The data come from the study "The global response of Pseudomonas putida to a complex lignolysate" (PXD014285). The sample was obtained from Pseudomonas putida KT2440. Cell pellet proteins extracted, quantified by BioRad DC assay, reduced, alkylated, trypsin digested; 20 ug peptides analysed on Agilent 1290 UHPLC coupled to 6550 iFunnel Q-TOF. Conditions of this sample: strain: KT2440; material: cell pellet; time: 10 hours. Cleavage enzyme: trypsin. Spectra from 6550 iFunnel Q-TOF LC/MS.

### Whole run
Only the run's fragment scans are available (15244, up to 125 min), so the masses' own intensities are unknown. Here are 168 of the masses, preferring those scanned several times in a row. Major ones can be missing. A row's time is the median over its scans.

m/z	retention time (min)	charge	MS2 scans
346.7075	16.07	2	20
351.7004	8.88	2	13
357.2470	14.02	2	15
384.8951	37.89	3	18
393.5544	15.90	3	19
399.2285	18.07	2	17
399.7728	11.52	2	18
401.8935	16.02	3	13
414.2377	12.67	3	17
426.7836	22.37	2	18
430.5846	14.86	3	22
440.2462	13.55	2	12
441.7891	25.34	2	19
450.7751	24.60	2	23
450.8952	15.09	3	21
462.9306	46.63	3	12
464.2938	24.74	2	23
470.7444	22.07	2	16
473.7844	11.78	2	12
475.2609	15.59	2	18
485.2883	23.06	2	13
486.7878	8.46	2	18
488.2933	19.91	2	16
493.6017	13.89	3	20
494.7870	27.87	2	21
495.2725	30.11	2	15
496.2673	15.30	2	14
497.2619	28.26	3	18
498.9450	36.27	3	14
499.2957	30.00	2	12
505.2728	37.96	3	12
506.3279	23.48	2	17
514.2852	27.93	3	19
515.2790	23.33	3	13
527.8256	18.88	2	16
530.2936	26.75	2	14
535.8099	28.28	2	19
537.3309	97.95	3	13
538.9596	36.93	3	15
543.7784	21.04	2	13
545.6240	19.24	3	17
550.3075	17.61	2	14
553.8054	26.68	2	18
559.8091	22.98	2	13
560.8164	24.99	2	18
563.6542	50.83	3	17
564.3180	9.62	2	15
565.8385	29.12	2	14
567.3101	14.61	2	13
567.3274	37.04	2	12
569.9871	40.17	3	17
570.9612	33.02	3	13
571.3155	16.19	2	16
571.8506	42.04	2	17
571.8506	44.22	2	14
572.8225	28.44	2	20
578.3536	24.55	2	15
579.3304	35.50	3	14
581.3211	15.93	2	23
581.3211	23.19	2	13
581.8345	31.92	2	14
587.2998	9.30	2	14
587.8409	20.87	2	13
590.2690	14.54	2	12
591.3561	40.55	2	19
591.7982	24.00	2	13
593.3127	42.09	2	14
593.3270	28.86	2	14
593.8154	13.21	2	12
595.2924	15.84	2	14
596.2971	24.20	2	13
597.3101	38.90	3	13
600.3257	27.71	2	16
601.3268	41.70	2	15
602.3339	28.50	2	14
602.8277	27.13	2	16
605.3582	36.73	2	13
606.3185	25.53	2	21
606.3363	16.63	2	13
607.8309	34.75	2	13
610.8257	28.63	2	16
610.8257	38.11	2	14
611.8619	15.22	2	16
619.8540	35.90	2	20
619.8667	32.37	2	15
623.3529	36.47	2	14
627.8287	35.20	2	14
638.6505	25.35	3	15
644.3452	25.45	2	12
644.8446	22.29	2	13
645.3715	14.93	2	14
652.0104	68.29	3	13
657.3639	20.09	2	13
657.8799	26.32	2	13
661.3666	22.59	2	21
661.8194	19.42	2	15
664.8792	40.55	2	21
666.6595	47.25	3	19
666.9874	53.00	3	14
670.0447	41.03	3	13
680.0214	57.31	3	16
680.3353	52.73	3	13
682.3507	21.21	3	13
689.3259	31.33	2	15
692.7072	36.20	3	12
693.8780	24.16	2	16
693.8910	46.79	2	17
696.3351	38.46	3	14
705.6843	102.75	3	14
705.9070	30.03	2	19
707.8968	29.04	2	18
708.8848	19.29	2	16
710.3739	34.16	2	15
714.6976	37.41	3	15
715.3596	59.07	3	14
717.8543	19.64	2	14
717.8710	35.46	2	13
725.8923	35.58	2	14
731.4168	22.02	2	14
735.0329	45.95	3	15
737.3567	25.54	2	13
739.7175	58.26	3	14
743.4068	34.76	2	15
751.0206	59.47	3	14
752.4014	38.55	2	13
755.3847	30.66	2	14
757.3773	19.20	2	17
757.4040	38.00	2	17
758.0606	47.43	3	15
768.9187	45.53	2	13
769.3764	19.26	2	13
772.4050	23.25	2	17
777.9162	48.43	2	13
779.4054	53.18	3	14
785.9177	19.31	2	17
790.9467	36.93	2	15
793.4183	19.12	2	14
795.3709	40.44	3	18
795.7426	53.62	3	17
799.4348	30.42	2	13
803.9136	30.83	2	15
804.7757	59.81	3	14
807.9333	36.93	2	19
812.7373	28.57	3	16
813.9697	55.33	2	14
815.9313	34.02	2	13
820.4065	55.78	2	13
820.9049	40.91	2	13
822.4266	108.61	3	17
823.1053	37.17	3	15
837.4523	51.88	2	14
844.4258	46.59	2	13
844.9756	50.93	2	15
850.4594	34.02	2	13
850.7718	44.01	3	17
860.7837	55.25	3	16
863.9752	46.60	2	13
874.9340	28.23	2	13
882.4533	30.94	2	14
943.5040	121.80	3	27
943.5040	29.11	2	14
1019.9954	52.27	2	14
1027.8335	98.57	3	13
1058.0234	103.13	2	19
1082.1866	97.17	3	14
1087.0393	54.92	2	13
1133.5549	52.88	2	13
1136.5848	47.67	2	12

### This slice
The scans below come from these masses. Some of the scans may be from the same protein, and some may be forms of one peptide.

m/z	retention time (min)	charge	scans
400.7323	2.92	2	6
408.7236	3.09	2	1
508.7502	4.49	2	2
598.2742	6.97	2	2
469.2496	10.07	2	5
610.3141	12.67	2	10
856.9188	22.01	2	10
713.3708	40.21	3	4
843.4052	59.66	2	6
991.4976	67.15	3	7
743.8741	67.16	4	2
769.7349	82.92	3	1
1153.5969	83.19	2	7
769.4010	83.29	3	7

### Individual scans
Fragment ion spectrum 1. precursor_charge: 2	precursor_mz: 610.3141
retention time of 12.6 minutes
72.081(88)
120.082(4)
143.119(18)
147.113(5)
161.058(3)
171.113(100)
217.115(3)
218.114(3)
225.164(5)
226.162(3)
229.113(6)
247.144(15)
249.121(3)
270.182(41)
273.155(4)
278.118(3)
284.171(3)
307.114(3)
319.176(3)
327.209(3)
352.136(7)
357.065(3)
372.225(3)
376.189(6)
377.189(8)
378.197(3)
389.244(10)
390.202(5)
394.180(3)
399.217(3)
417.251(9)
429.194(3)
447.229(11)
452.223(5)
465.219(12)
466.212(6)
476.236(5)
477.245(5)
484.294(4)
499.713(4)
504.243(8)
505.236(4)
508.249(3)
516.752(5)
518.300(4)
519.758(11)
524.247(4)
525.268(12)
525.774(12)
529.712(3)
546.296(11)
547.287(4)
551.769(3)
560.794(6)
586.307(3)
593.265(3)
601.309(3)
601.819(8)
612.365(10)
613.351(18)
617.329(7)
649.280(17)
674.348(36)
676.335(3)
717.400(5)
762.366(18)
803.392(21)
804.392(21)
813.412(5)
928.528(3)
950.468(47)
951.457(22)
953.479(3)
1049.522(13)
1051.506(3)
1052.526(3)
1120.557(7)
Candidate peptides: {"VAVFEGLNAGDK": 0.99}
Source protein: Branched-chain amino acids ABC transporter-periplasmic leucine binding subunit (livK, Q88NR4)
Ions assigned:
m/z 147.113: y1
m/z 390.202: y4
m/z 504.243: y5
m/z 617.329: y6
m/z 674.348: y7
m/z 803.392: y8
m/z 950.468: y9
m/z 1049.522: y10
m/z 525.268: y10^2+
m/z 1120.557: y11
m/z 560.794: y11^2+
m/z 171.113: b2
m/z 270.182: b3
m/z 417.251: b4
m/z 546.296: b5
m/z 516.752: y10-NH3^2+
m/z 813.412: b8-NH3
m/z 143.119: a2
m/z 518.300: a5
m/z 601.309: prec-H2O^2+
m/z 247.144: int VF
m/z 376.189: int VFE
m/z 447.229: int AVFE
m/z 72.081: immonium V
m/z 120.082: immonium F
m/z 525.774: y10^2+ 13C
m/z 804.392: y8 13C

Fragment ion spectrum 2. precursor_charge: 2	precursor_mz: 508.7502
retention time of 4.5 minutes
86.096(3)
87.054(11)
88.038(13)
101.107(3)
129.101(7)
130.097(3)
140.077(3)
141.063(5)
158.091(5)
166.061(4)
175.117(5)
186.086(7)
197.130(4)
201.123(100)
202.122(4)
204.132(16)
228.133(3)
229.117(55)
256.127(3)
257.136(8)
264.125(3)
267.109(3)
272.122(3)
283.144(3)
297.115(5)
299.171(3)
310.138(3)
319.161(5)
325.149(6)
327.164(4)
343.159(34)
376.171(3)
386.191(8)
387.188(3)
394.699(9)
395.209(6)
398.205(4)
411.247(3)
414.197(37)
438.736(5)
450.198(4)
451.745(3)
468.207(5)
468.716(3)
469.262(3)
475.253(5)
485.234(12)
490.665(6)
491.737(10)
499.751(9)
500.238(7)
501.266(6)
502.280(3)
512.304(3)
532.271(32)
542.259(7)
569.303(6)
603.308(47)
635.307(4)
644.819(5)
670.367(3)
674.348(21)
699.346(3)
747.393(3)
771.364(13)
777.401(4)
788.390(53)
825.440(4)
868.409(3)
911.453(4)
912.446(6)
Candidate peptides: {"DINAAGGVDGK": 0.99}
Source protein: Branched-chain amino acids ABC transporter-periplasmic leucine binding subunit (livK, Q88NR4)
Ions assigned:
m/z 204.132: y2
m/z 319.161: y3
m/z 475.253: y5
m/z 532.271: y6
m/z 603.308: y7
m/z 674.348: y8
m/z 788.390: y9
m/z 394.699: y9^2+
m/z 229.117: b2
m/z 343.159: b3
m/z 414.197: b4
m/z 485.234: b5
m/z 542.259: b6
m/z 129.101: y1-H2O
m/z 771.364: y9-NH3
m/z 386.191: y9-NH3^2+
m/z 325.149: b3-H2O
m/z 468.207: b5-NH3
m/z 88.038: a1
m/z 201.123: a2
m/z 499.751: prec-H2O^2+
m/z 500.238: prec-NH3^2+
m/z 158.091: int NA-CO
m/z 186.086: int NA
m/z 228.133: int IN
m/z 272.122: int GVD
m/z 299.171: int INA
m/z 86.096: immonium L/I
m/z 87.054: immonium N
m/z 101.107: immonium K

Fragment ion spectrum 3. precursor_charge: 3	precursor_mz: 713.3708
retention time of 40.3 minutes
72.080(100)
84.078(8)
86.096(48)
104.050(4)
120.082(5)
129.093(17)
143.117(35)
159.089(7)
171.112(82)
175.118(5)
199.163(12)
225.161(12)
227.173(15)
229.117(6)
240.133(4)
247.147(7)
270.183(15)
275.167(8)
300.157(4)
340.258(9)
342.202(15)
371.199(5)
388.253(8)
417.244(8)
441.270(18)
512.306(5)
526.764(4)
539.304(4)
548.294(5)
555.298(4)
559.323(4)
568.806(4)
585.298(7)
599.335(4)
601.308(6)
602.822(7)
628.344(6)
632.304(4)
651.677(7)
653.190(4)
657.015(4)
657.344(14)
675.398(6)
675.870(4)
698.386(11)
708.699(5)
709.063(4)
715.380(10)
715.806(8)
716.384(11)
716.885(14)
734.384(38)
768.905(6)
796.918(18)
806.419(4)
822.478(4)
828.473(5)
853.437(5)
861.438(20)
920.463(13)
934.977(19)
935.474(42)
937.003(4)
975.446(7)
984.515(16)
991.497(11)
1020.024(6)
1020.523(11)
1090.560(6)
Relative to scan 1, the neutral mass is about 918.48 Da heavier. The peaks in common include that scan's b2, b3 and b4. Moved by the same mass, divided by the ion's charge: that scan's y10^2+ to 984.515 (y18^2+ here), y11^2+ to 1020.024 (y19^2+ here).
Candidate peptides: {"VAVFEGLNAGDKDFSSIIQK": 0.99}
Source protein: Branched-chain amino acids ABC transporter-periplasmic leucine binding subunit (livK, Q88NR4)
Ions assigned:
m/z 275.167: y2
m/z 388.253: y3
m/z 675.398: y6
m/z 822.478: y7
m/z 796.918: y15^2+
m/z 861.438: y16^2+
m/z 934.977: y17^2+
m/z 984.515: y18^2+
m/z 1020.024: y19^2+
m/z 171.112: b2
m/z 270.183: b3
m/z 417.244: b4
m/z 716.384: b7
m/z 601.308: b12^2+
m/z 920.463: y8-NH3
m/z 585.298: b6-H2O
m/z 698.386: b7-H2O
m/z 143.117: a2
m/z 227.173: int II
m/z 72.080: immonium V
m/z 86.096: immonium L/I
m/z 120.082: immonium F
m/z 935.474: y17^2+ 13C
m/z 1020.523: y19^2+ 13C

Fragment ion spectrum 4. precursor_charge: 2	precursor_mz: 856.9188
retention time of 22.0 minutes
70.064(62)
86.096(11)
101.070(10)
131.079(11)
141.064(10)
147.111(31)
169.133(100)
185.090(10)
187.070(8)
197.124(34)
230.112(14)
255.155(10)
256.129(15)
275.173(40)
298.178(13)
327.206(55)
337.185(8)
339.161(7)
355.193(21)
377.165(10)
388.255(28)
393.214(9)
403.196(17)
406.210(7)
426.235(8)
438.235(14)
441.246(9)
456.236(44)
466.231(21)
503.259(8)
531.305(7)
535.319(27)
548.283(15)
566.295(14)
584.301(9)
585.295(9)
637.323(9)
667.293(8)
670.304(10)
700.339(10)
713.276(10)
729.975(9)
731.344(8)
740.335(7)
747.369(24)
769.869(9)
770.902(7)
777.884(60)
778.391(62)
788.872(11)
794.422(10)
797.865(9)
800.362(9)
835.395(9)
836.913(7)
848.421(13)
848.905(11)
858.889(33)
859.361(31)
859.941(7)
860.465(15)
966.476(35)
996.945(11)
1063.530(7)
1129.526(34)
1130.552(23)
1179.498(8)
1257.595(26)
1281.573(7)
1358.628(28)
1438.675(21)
Candidate peptides: {"TGPVTQYGDMQFIGAK": 0.90}
Source protein: Branched-chain amino acids ABC transporter-periplasmic leucine binding subunit (livK, Q88NR4)
Ions assigned:
m/z 147.111: y1
m/z 275.173: y3
m/z 388.255: y4
m/z 535.319: y5
m/z 794.422: y7
m/z 966.476: y9
m/z 1129.526: y10
m/z 1257.595: y11
m/z 1358.628: y12
m/z 777.884: y14^2+
m/z 256.129: b3
m/z 355.193: b4
m/z 584.301: b6
m/z 747.369: b7
m/z 1438.675: b13
m/z 141.064: b2-H2O
m/z 337.185: b4-H2O
m/z 438.235: b5-H2O
m/z 566.295: b6-H2O
m/z 131.079: a2
m/z 848.421: prec-NH3^2+
m/z 230.112: int TQ
m/z 298.178: int PVT
m/z 426.235: int PVTQ
m/z 70.064: immonium P
m/z 86.096: immonium L/I
m/z 101.070: immonium Q
m/z 778.391: y14^2+ 13C

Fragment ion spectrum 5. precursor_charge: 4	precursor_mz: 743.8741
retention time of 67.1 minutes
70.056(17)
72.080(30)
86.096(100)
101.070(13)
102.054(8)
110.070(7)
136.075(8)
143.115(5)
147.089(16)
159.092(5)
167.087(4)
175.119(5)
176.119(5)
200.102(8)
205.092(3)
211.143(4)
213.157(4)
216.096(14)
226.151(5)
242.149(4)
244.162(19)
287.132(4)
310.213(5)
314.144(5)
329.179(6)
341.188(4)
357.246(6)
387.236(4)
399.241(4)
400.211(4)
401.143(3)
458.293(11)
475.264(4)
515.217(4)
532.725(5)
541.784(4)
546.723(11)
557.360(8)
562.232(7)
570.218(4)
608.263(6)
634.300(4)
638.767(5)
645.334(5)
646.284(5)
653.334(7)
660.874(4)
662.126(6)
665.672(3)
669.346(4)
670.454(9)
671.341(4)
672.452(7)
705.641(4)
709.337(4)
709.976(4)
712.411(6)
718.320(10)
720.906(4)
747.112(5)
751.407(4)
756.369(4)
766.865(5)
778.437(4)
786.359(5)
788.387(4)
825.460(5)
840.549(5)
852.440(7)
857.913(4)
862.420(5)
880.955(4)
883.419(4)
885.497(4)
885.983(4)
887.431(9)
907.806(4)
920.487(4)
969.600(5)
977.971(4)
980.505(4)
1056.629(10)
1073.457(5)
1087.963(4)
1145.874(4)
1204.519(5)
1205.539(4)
Candidate peptides: {"FMGPEGVGNDSISQIAQNASEGLLVTLPK": 0.90}
Source protein: Branched-chain amino acids ABC transporter-periplasmic leucine binding subunit (livK, Q88NR4)
Ions assigned:
m/z 244.162: y2
m/z 357.246: y3
m/z 458.293: y4
m/z 557.360: y5
m/z 670.454: y6
m/z 840.549: y8
m/z 969.600: y9
m/z 1056.629: y10
m/z 720.906: y14^2+
m/z 562.232: b5
m/z 718.320: b7
m/z 1204.519: b12
m/z 226.151: y2-H2O
m/z 1073.457: b11-H2O
m/z 314.144: int AQN
m/z 329.179: int ISQ
m/z 72.080: immonium V
m/z 86.096: immonium L/I
m/z 101.070: immonium Q
m/z 102.054: immonium E

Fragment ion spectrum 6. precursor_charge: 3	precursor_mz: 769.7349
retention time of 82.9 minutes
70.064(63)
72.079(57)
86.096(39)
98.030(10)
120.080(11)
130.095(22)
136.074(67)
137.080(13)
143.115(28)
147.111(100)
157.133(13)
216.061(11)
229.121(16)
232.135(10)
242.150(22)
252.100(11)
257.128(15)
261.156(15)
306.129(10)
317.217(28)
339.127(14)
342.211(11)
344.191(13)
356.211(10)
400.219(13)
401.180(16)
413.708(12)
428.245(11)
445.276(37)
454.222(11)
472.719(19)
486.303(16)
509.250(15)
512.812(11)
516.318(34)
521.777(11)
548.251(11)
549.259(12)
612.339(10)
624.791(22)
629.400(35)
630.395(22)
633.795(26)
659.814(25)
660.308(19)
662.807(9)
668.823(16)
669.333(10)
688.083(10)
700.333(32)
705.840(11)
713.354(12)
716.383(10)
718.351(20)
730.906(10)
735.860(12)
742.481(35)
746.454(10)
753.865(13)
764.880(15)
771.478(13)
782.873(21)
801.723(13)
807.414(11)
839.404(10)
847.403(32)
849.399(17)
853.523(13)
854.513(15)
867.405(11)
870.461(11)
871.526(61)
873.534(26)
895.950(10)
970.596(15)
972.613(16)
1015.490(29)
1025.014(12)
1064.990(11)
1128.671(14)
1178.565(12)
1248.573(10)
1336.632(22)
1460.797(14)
Candidate peptides: {"DPSGPFVFPAYSAVELIAQGIK via the M+1 peak": 0.90}
Source protein: Branched-chain amino acids ABC transporter-periplasmic leucine binding subunit (livK, Q88NR4)
Ions assigned:
m/z 147.111: y1
m/z 317.217: y3
m/z 445.276: y4
m/z 516.318: y5
m/z 629.400: y6
m/z 742.481: y7
m/z 871.526: y8
m/z 970.596: y9
m/z 1128.671: y11
m/z 700.333: b7
m/z 847.403: b8
m/z 1015.490: b10
m/z 1178.565: b11
m/z 1336.632: b13
m/z 428.245: y4-NH3
m/z 853.523: y8-H2O
m/z 854.513: y8-NH3
m/z 512.812: y10-NH3^2+
m/z 339.127: b4-H2O
m/z 229.121: int VE
m/z 257.128: int AQG
m/z 70.064: immonium P
m/z 72.079: immonium V
m/z 86.096: immonium L/I
m/z 120.080: immonium F
m/z 136.074: immonium Y

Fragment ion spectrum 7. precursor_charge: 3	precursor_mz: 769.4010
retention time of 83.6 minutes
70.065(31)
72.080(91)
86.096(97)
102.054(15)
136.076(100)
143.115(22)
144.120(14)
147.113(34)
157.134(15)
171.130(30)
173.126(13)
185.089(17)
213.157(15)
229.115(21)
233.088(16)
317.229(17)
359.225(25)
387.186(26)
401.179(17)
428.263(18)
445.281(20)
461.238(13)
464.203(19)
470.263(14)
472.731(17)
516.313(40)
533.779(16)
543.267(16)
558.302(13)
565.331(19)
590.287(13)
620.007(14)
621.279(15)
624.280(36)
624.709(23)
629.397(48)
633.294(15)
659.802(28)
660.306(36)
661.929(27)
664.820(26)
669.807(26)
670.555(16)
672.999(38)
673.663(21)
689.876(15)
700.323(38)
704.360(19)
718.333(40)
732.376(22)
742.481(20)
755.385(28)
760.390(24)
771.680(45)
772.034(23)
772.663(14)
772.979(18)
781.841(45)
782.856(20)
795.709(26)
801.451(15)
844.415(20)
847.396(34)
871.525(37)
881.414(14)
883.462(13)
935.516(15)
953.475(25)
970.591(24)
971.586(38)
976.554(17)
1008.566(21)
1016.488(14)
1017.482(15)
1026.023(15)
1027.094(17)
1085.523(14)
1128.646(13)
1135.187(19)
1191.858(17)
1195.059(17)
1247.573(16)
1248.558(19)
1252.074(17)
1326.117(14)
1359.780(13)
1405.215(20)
Candidate peptides: {"DPSGPFVFPAYSAVELIAQGIK": 0.90}
Source protein: Branched-chain amino acids ABC transporter-periplasmic leucine binding subunit (livK, Q88NR4)
Ions assigned:
m/z 147.113: y1
m/z 445.281: y4
m/z 516.313: y5
m/z 629.397: y6
m/z 742.481: y7
m/z 871.525: y8
m/z 970.591: y9
m/z 700.323: b7
m/z 847.396: b8
m/z 1247.573: b12-H2O
m/z 185.089: a2
m/z 387.186: int SAVE
m/z 70.065: immonium P
m/z 72.080: immonium V
m/z 86.096: immonium L/I
m/z 102.054: immonium E
m/z 136.076: immonium Y

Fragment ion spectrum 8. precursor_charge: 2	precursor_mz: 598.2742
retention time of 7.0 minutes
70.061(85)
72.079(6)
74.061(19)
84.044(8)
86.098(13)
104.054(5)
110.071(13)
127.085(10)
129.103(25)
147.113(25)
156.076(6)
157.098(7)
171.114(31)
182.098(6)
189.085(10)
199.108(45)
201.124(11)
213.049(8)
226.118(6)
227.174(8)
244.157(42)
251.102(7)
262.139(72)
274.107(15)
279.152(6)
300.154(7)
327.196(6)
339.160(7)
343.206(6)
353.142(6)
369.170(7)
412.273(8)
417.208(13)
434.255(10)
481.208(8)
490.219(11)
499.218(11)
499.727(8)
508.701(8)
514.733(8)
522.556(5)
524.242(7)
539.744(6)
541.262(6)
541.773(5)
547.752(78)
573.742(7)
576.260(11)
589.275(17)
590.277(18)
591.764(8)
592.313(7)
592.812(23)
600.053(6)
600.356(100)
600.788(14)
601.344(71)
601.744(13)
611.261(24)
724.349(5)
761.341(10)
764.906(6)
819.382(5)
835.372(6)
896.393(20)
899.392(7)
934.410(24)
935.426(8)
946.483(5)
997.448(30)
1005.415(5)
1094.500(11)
Candidate peptides: {"TPTGDLSFDDK": 0.99}
Source protein: Branched-chain amino acids ABC transporter-periplasmic leucine binding subunit (livK, Q88NR4)
Ions assigned:
m/z 147.113: y1
m/z 262.139: y2
m/z 524.242: y4
m/z 611.261: y5
m/z 724.349: y6
m/z 896.393: y8
m/z 997.448: y9
m/z 499.218: y9^2+
m/z 1094.500: y10
m/z 547.752: y10^2+
m/z 199.108: b2
m/z 300.154: b3
m/z 819.382: b8
m/z 934.410: b9
m/z 129.103: y1-H2O
m/z 490.219: y9-H2O^2+
m/z 339.160: b4-H2O
m/z 74.061: a1
m/z 171.114: a2
m/z 589.275: prec-H2O^2+
m/z 86.098: immonium L/I

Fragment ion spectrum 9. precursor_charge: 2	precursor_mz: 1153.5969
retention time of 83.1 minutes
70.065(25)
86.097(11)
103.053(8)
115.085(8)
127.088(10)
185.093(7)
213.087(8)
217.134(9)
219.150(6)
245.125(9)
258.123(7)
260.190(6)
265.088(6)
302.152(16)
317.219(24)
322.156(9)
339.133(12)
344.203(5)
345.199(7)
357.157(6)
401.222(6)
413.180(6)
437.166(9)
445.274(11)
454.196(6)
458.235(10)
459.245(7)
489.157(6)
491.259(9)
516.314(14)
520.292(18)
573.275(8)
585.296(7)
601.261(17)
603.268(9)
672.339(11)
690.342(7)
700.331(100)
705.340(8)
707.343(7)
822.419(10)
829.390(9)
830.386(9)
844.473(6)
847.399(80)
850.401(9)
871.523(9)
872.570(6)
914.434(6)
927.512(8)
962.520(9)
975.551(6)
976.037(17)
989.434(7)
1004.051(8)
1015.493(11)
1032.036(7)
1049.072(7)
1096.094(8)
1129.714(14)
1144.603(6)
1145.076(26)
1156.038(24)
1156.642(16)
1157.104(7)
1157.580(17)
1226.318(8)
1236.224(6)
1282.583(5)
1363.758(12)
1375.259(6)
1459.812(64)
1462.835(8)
The same neutral mass as scan 7, at another charge. The peaks in common include that scan's b7, b8, y4, y5 and y8.
Candidate peptides: {"DPSGPFVFPAYSAVELIAQGIK": 0.99}
Source protein: Branched-chain amino acids ABC transporter-periplasmic leucine binding subunit (livK, Q88NR4)
Ions assigned:
m/z 317.219: y3
m/z 445.274: y4
m/z 516.314: y5
m/z 871.523: y8
m/z 1459.812: y14
m/z 975.551: y18^2+
m/z 1004.051: y19^2+
m/z 1096.094: y21^2+
m/z 213.087: b2
m/z 454.196: b5
m/z 601.261: b6
m/z 700.331: b7
m/z 847.399: b8
m/z 1015.493: b10
m/z 844.473: y16-H2O^2+
m/z 339.133: b4-H2O
m/z 829.390: b8-H2O
m/z 185.093: a2
m/z 672.339: a7
m/z 1144.603: prec-H2O^2+
m/z 302.152: int GPF
m/z 401.222: int GPFV
m/z 70.065: immonium P
m/z 86.097: immonium L/I
m/z 830.386: b8-H2O 13C

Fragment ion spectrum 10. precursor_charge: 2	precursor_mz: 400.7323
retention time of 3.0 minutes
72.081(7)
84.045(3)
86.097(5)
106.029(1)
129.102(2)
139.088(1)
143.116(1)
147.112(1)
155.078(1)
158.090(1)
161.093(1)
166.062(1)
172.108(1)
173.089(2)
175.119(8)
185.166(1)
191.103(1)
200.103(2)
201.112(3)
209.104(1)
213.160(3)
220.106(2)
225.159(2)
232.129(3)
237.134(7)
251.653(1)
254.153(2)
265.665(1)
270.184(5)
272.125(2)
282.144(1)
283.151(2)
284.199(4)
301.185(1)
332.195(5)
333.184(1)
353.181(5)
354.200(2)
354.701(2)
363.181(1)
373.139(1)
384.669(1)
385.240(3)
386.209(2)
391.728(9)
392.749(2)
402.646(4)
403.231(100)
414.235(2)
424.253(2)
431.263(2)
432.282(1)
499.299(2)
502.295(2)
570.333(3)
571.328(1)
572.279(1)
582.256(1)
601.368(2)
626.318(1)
Candidate peptides: {"QAVAVANK": 0.98}
Source protein: Branched-chain amino acids ABC transporter-periplasmic leucine binding subunit (livK, Q88NR4)
Ions assigned:
m/z 147.112: y1
m/z 332.195: y3
m/z 431.263: y4
m/z 502.295: y5
m/z 251.653: y5^2+
m/z 601.368: y6
m/z 301.185: y6^2+
m/z 200.103: b2
m/z 129.102: y1-H2O
m/z 414.235: y4-NH3
m/z 282.144: b3-NH3
m/z 353.181: b4-NH3
m/z 172.108: a2
m/z 391.728: prec-H2O^2+
m/z 72.081: immonium V
m/z 84.045: immonium Q-NH3

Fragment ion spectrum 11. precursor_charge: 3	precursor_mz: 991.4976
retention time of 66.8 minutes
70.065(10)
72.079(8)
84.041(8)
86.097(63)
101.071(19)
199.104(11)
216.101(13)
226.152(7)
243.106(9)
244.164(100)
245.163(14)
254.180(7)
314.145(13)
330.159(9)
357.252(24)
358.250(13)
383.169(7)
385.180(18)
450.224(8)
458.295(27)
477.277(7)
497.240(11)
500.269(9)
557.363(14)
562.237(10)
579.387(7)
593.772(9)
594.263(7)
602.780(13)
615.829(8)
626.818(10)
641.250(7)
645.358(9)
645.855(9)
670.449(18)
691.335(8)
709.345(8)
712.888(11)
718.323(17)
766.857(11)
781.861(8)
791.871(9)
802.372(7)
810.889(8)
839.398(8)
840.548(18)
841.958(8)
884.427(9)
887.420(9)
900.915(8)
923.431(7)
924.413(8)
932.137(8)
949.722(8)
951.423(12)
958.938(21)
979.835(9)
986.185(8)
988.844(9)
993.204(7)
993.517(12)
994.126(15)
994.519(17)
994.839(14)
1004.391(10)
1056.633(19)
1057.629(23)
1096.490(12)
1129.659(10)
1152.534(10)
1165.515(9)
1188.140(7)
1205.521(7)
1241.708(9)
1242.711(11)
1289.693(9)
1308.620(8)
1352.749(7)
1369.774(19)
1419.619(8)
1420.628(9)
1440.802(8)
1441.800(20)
The same neutral mass as scan 5, at another charge and at about the same time. Recurring here: scan 5's b7, y2, y3, y4, y5, y6, y8 and y10.
Candidate peptides: {"FMGPEGVGNDSISQIAQNASEGLLVTLPK": 0.90}
Source protein: Branched-chain amino acids ABC transporter-periplasmic leucine binding subunit (livK, Q88NR4)
Ions assigned:
m/z 244.164: y2
m/z 357.252: y3
m/z 458.295: y4
m/z 557.363: y5
m/z 670.449: y6
m/z 840.548: y8
m/z 1056.633: y10
m/z 1241.708: y12
m/z 1369.774: y13
m/z 1440.802: y14
m/z 562.237: b5
m/z 718.323: b7
m/z 1419.619: b14
m/z 1352.749: y13-NH3
m/z 314.145: int AQN
m/z 385.180: int AQNA
m/z 70.065: immonium P
m/z 72.079: immonium V
m/z 86.097: immonium L/I
m/z 101.071: immonium Q
m/z 1057.629: y10 13C
m/z 1242.711: y12 13C
m/z 1420.628: b14 13C

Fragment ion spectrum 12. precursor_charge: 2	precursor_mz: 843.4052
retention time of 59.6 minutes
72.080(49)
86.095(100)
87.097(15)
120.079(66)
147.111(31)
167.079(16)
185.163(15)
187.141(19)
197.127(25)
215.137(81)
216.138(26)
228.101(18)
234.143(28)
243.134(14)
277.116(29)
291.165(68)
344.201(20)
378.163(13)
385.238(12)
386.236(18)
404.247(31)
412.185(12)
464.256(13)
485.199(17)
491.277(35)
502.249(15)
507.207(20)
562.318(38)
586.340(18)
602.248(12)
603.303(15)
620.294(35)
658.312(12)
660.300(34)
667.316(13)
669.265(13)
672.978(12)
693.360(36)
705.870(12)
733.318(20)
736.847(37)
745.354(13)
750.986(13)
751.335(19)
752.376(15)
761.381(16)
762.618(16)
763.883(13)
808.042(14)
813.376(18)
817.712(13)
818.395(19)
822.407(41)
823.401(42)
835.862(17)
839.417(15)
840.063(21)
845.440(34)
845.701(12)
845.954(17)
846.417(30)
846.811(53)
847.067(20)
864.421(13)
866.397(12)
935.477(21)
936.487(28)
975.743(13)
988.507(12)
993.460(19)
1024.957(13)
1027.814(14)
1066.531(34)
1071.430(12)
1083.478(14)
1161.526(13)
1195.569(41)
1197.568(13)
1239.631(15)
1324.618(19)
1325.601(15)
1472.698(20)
Candidate peptides: {"ITFEEMLEMASLGSK": 0.99}
Source protein: Aspartate kinase (PP_4473, Q88EI9)
Ions assigned:
m/z 147.111: y1
m/z 234.143: y2
m/z 291.165: y3
m/z 404.247: y4
m/z 491.277: y5
m/z 562.318: y6
m/z 693.360: y7
m/z 822.407: y8
m/z 935.477: y9
m/z 1066.531: y10
m/z 1195.569: y11
m/z 1324.618: y12
m/z 215.137: b2
m/z 620.294: b5
m/z 751.335: b6
m/z 864.421: b7
m/z 993.460: b8
m/z 216.138: y2-H2O
m/z 386.236: y4-H2O
m/z 197.127: b2-H2O
m/z 344.201: b3-H2O
m/z 733.318: b6-H2O
m/z 846.417: b7-H2O
m/z 187.141: a2
m/z 243.134: int LE
m/z 277.116: int FE
m/z 378.163: int TFE
m/z 507.207: int TFEE
m/z 86.095: immonium L/I
m/z 120.079: immonium F

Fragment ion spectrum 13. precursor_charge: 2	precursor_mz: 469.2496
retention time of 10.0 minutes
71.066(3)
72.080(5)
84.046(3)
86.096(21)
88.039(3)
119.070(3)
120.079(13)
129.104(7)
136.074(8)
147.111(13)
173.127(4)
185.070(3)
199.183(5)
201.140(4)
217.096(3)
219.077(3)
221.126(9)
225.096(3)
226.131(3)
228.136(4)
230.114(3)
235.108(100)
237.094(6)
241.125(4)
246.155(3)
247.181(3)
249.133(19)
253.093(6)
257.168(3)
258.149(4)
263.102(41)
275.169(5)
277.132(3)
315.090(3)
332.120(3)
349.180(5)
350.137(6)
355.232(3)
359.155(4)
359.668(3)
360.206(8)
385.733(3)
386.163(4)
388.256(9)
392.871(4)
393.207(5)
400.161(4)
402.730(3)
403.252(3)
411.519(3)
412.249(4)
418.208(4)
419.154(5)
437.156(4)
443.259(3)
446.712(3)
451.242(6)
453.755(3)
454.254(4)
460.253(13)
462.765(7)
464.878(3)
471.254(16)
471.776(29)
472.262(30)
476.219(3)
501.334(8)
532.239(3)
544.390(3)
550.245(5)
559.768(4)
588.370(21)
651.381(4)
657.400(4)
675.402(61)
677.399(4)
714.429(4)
Compared with scan 3, the neutral mass is about 1200.61 Da lighter. Shared peaks include scan 3's y2, y3 and y6.
Candidate peptides: {"DFSSIIQK": 0.99}
Source protein: Branched-chain amino acids ABC transporter-periplasmic leucine binding subunit (livK, Q88NR4)
Ions assigned:
m/z 147.111: y1
m/z 275.169: y2
m/z 388.256: y3
m/z 501.334: y4
m/z 588.370: y5
m/z 675.402: y6
m/z 263.102: b2
m/z 350.137: b3
m/z 550.245: b5
m/z 129.104: y1-H2O
m/z 258.149: y2-NH3
m/z 657.400: y6-H2O
m/z 402.730: y7-H2O^2+
m/z 332.120: b3-H2O
m/z 419.154: b4-H2O
m/z 532.239: b5-H2O
m/z 88.039: a1
m/z 235.108: a2
m/z 460.253: prec-H2O^2+
m/z 355.232: int IIQ
m/z 84.046: immonium Q-NH3
m/z 86.096: immonium L/I
m/z 120.079: immonium F

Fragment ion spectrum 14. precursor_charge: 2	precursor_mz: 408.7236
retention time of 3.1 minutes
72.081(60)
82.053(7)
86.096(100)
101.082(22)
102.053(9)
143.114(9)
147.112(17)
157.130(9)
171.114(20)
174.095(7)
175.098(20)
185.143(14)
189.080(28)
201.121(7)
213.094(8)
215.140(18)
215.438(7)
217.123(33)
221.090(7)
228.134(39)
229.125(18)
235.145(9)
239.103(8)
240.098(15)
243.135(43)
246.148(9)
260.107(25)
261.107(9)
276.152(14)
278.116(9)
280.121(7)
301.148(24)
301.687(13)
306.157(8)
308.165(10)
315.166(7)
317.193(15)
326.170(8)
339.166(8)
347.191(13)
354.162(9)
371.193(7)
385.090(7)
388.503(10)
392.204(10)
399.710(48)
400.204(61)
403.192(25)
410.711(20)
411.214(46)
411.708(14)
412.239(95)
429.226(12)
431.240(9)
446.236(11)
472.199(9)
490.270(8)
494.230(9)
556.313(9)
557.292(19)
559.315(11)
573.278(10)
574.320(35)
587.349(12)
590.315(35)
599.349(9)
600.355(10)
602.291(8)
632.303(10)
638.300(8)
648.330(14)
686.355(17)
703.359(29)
Candidate peptides: {"IEQVAEK": 0.95}
Source protein: Aspartate kinase (PP_4473, Q88EI9)
Ions assigned:
m/z 147.112: y1
m/z 276.152: y2
m/z 347.191: y3
m/z 574.320: y5
m/z 703.359: y6
m/z 243.135: b2
m/z 371.193: b3
m/z 429.226: y4-NH3
m/z 556.313: y5-H2O
m/z 557.292: y5-NH3
m/z 354.162: b3-NH3
m/z 215.140: a2
m/z 72.081: immonium V
m/z 86.096: immonium L/I

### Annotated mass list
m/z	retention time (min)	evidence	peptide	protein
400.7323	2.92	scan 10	QAVAVANK	livK
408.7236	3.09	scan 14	IEQVAEK	PP_4473
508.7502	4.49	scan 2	DINAAGGVDGK	livK
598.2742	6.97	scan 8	TPTGDLSFDDK	livK
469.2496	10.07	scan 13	DFSSIIQK	livK
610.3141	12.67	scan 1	VAVFEGLNAGDK	livK
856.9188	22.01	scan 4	TGPVTQYGDMQFIGAK	livK
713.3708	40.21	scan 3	VAVFEGLNAGDKDFSSIIQK	livK
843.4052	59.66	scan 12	ITFEEMLEMASLGSK	PP_4473
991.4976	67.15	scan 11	FMGPEGVGNDSISQIAQNASEGLLVTLPK	livK
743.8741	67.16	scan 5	FMGPEGVGNDSISQIAQNASEGLLVTLPK	livK
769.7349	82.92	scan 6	DPSGPFVFPAYSAVELIAQGIK via the M+1 peak	livK
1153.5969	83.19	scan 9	DPSGPFVFPAYSAVELIAQGIK	livK
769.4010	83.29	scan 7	DPSGPFVFPAYSAVELIAQGIK	livK

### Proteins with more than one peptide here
- Scans 1, 2, 3, 4, 5, 6, 7, 8, 9, 10, 11 and 13: 9 peptides of Branched-chain amino acids ABC transporter-periplasmic leucine binding subunit (livK, Q88NR4). These scans cover residues 35-50, 55-65, 80-87, 192-211, 245-273, 294-315 and 336-346 of its 371 residues.
- Scans 12 and 14: 2 peptides of Aspartate kinase (PP_4473, Q88EI9). These scans cover residues 19-25 and 195-209 of its 411 residues.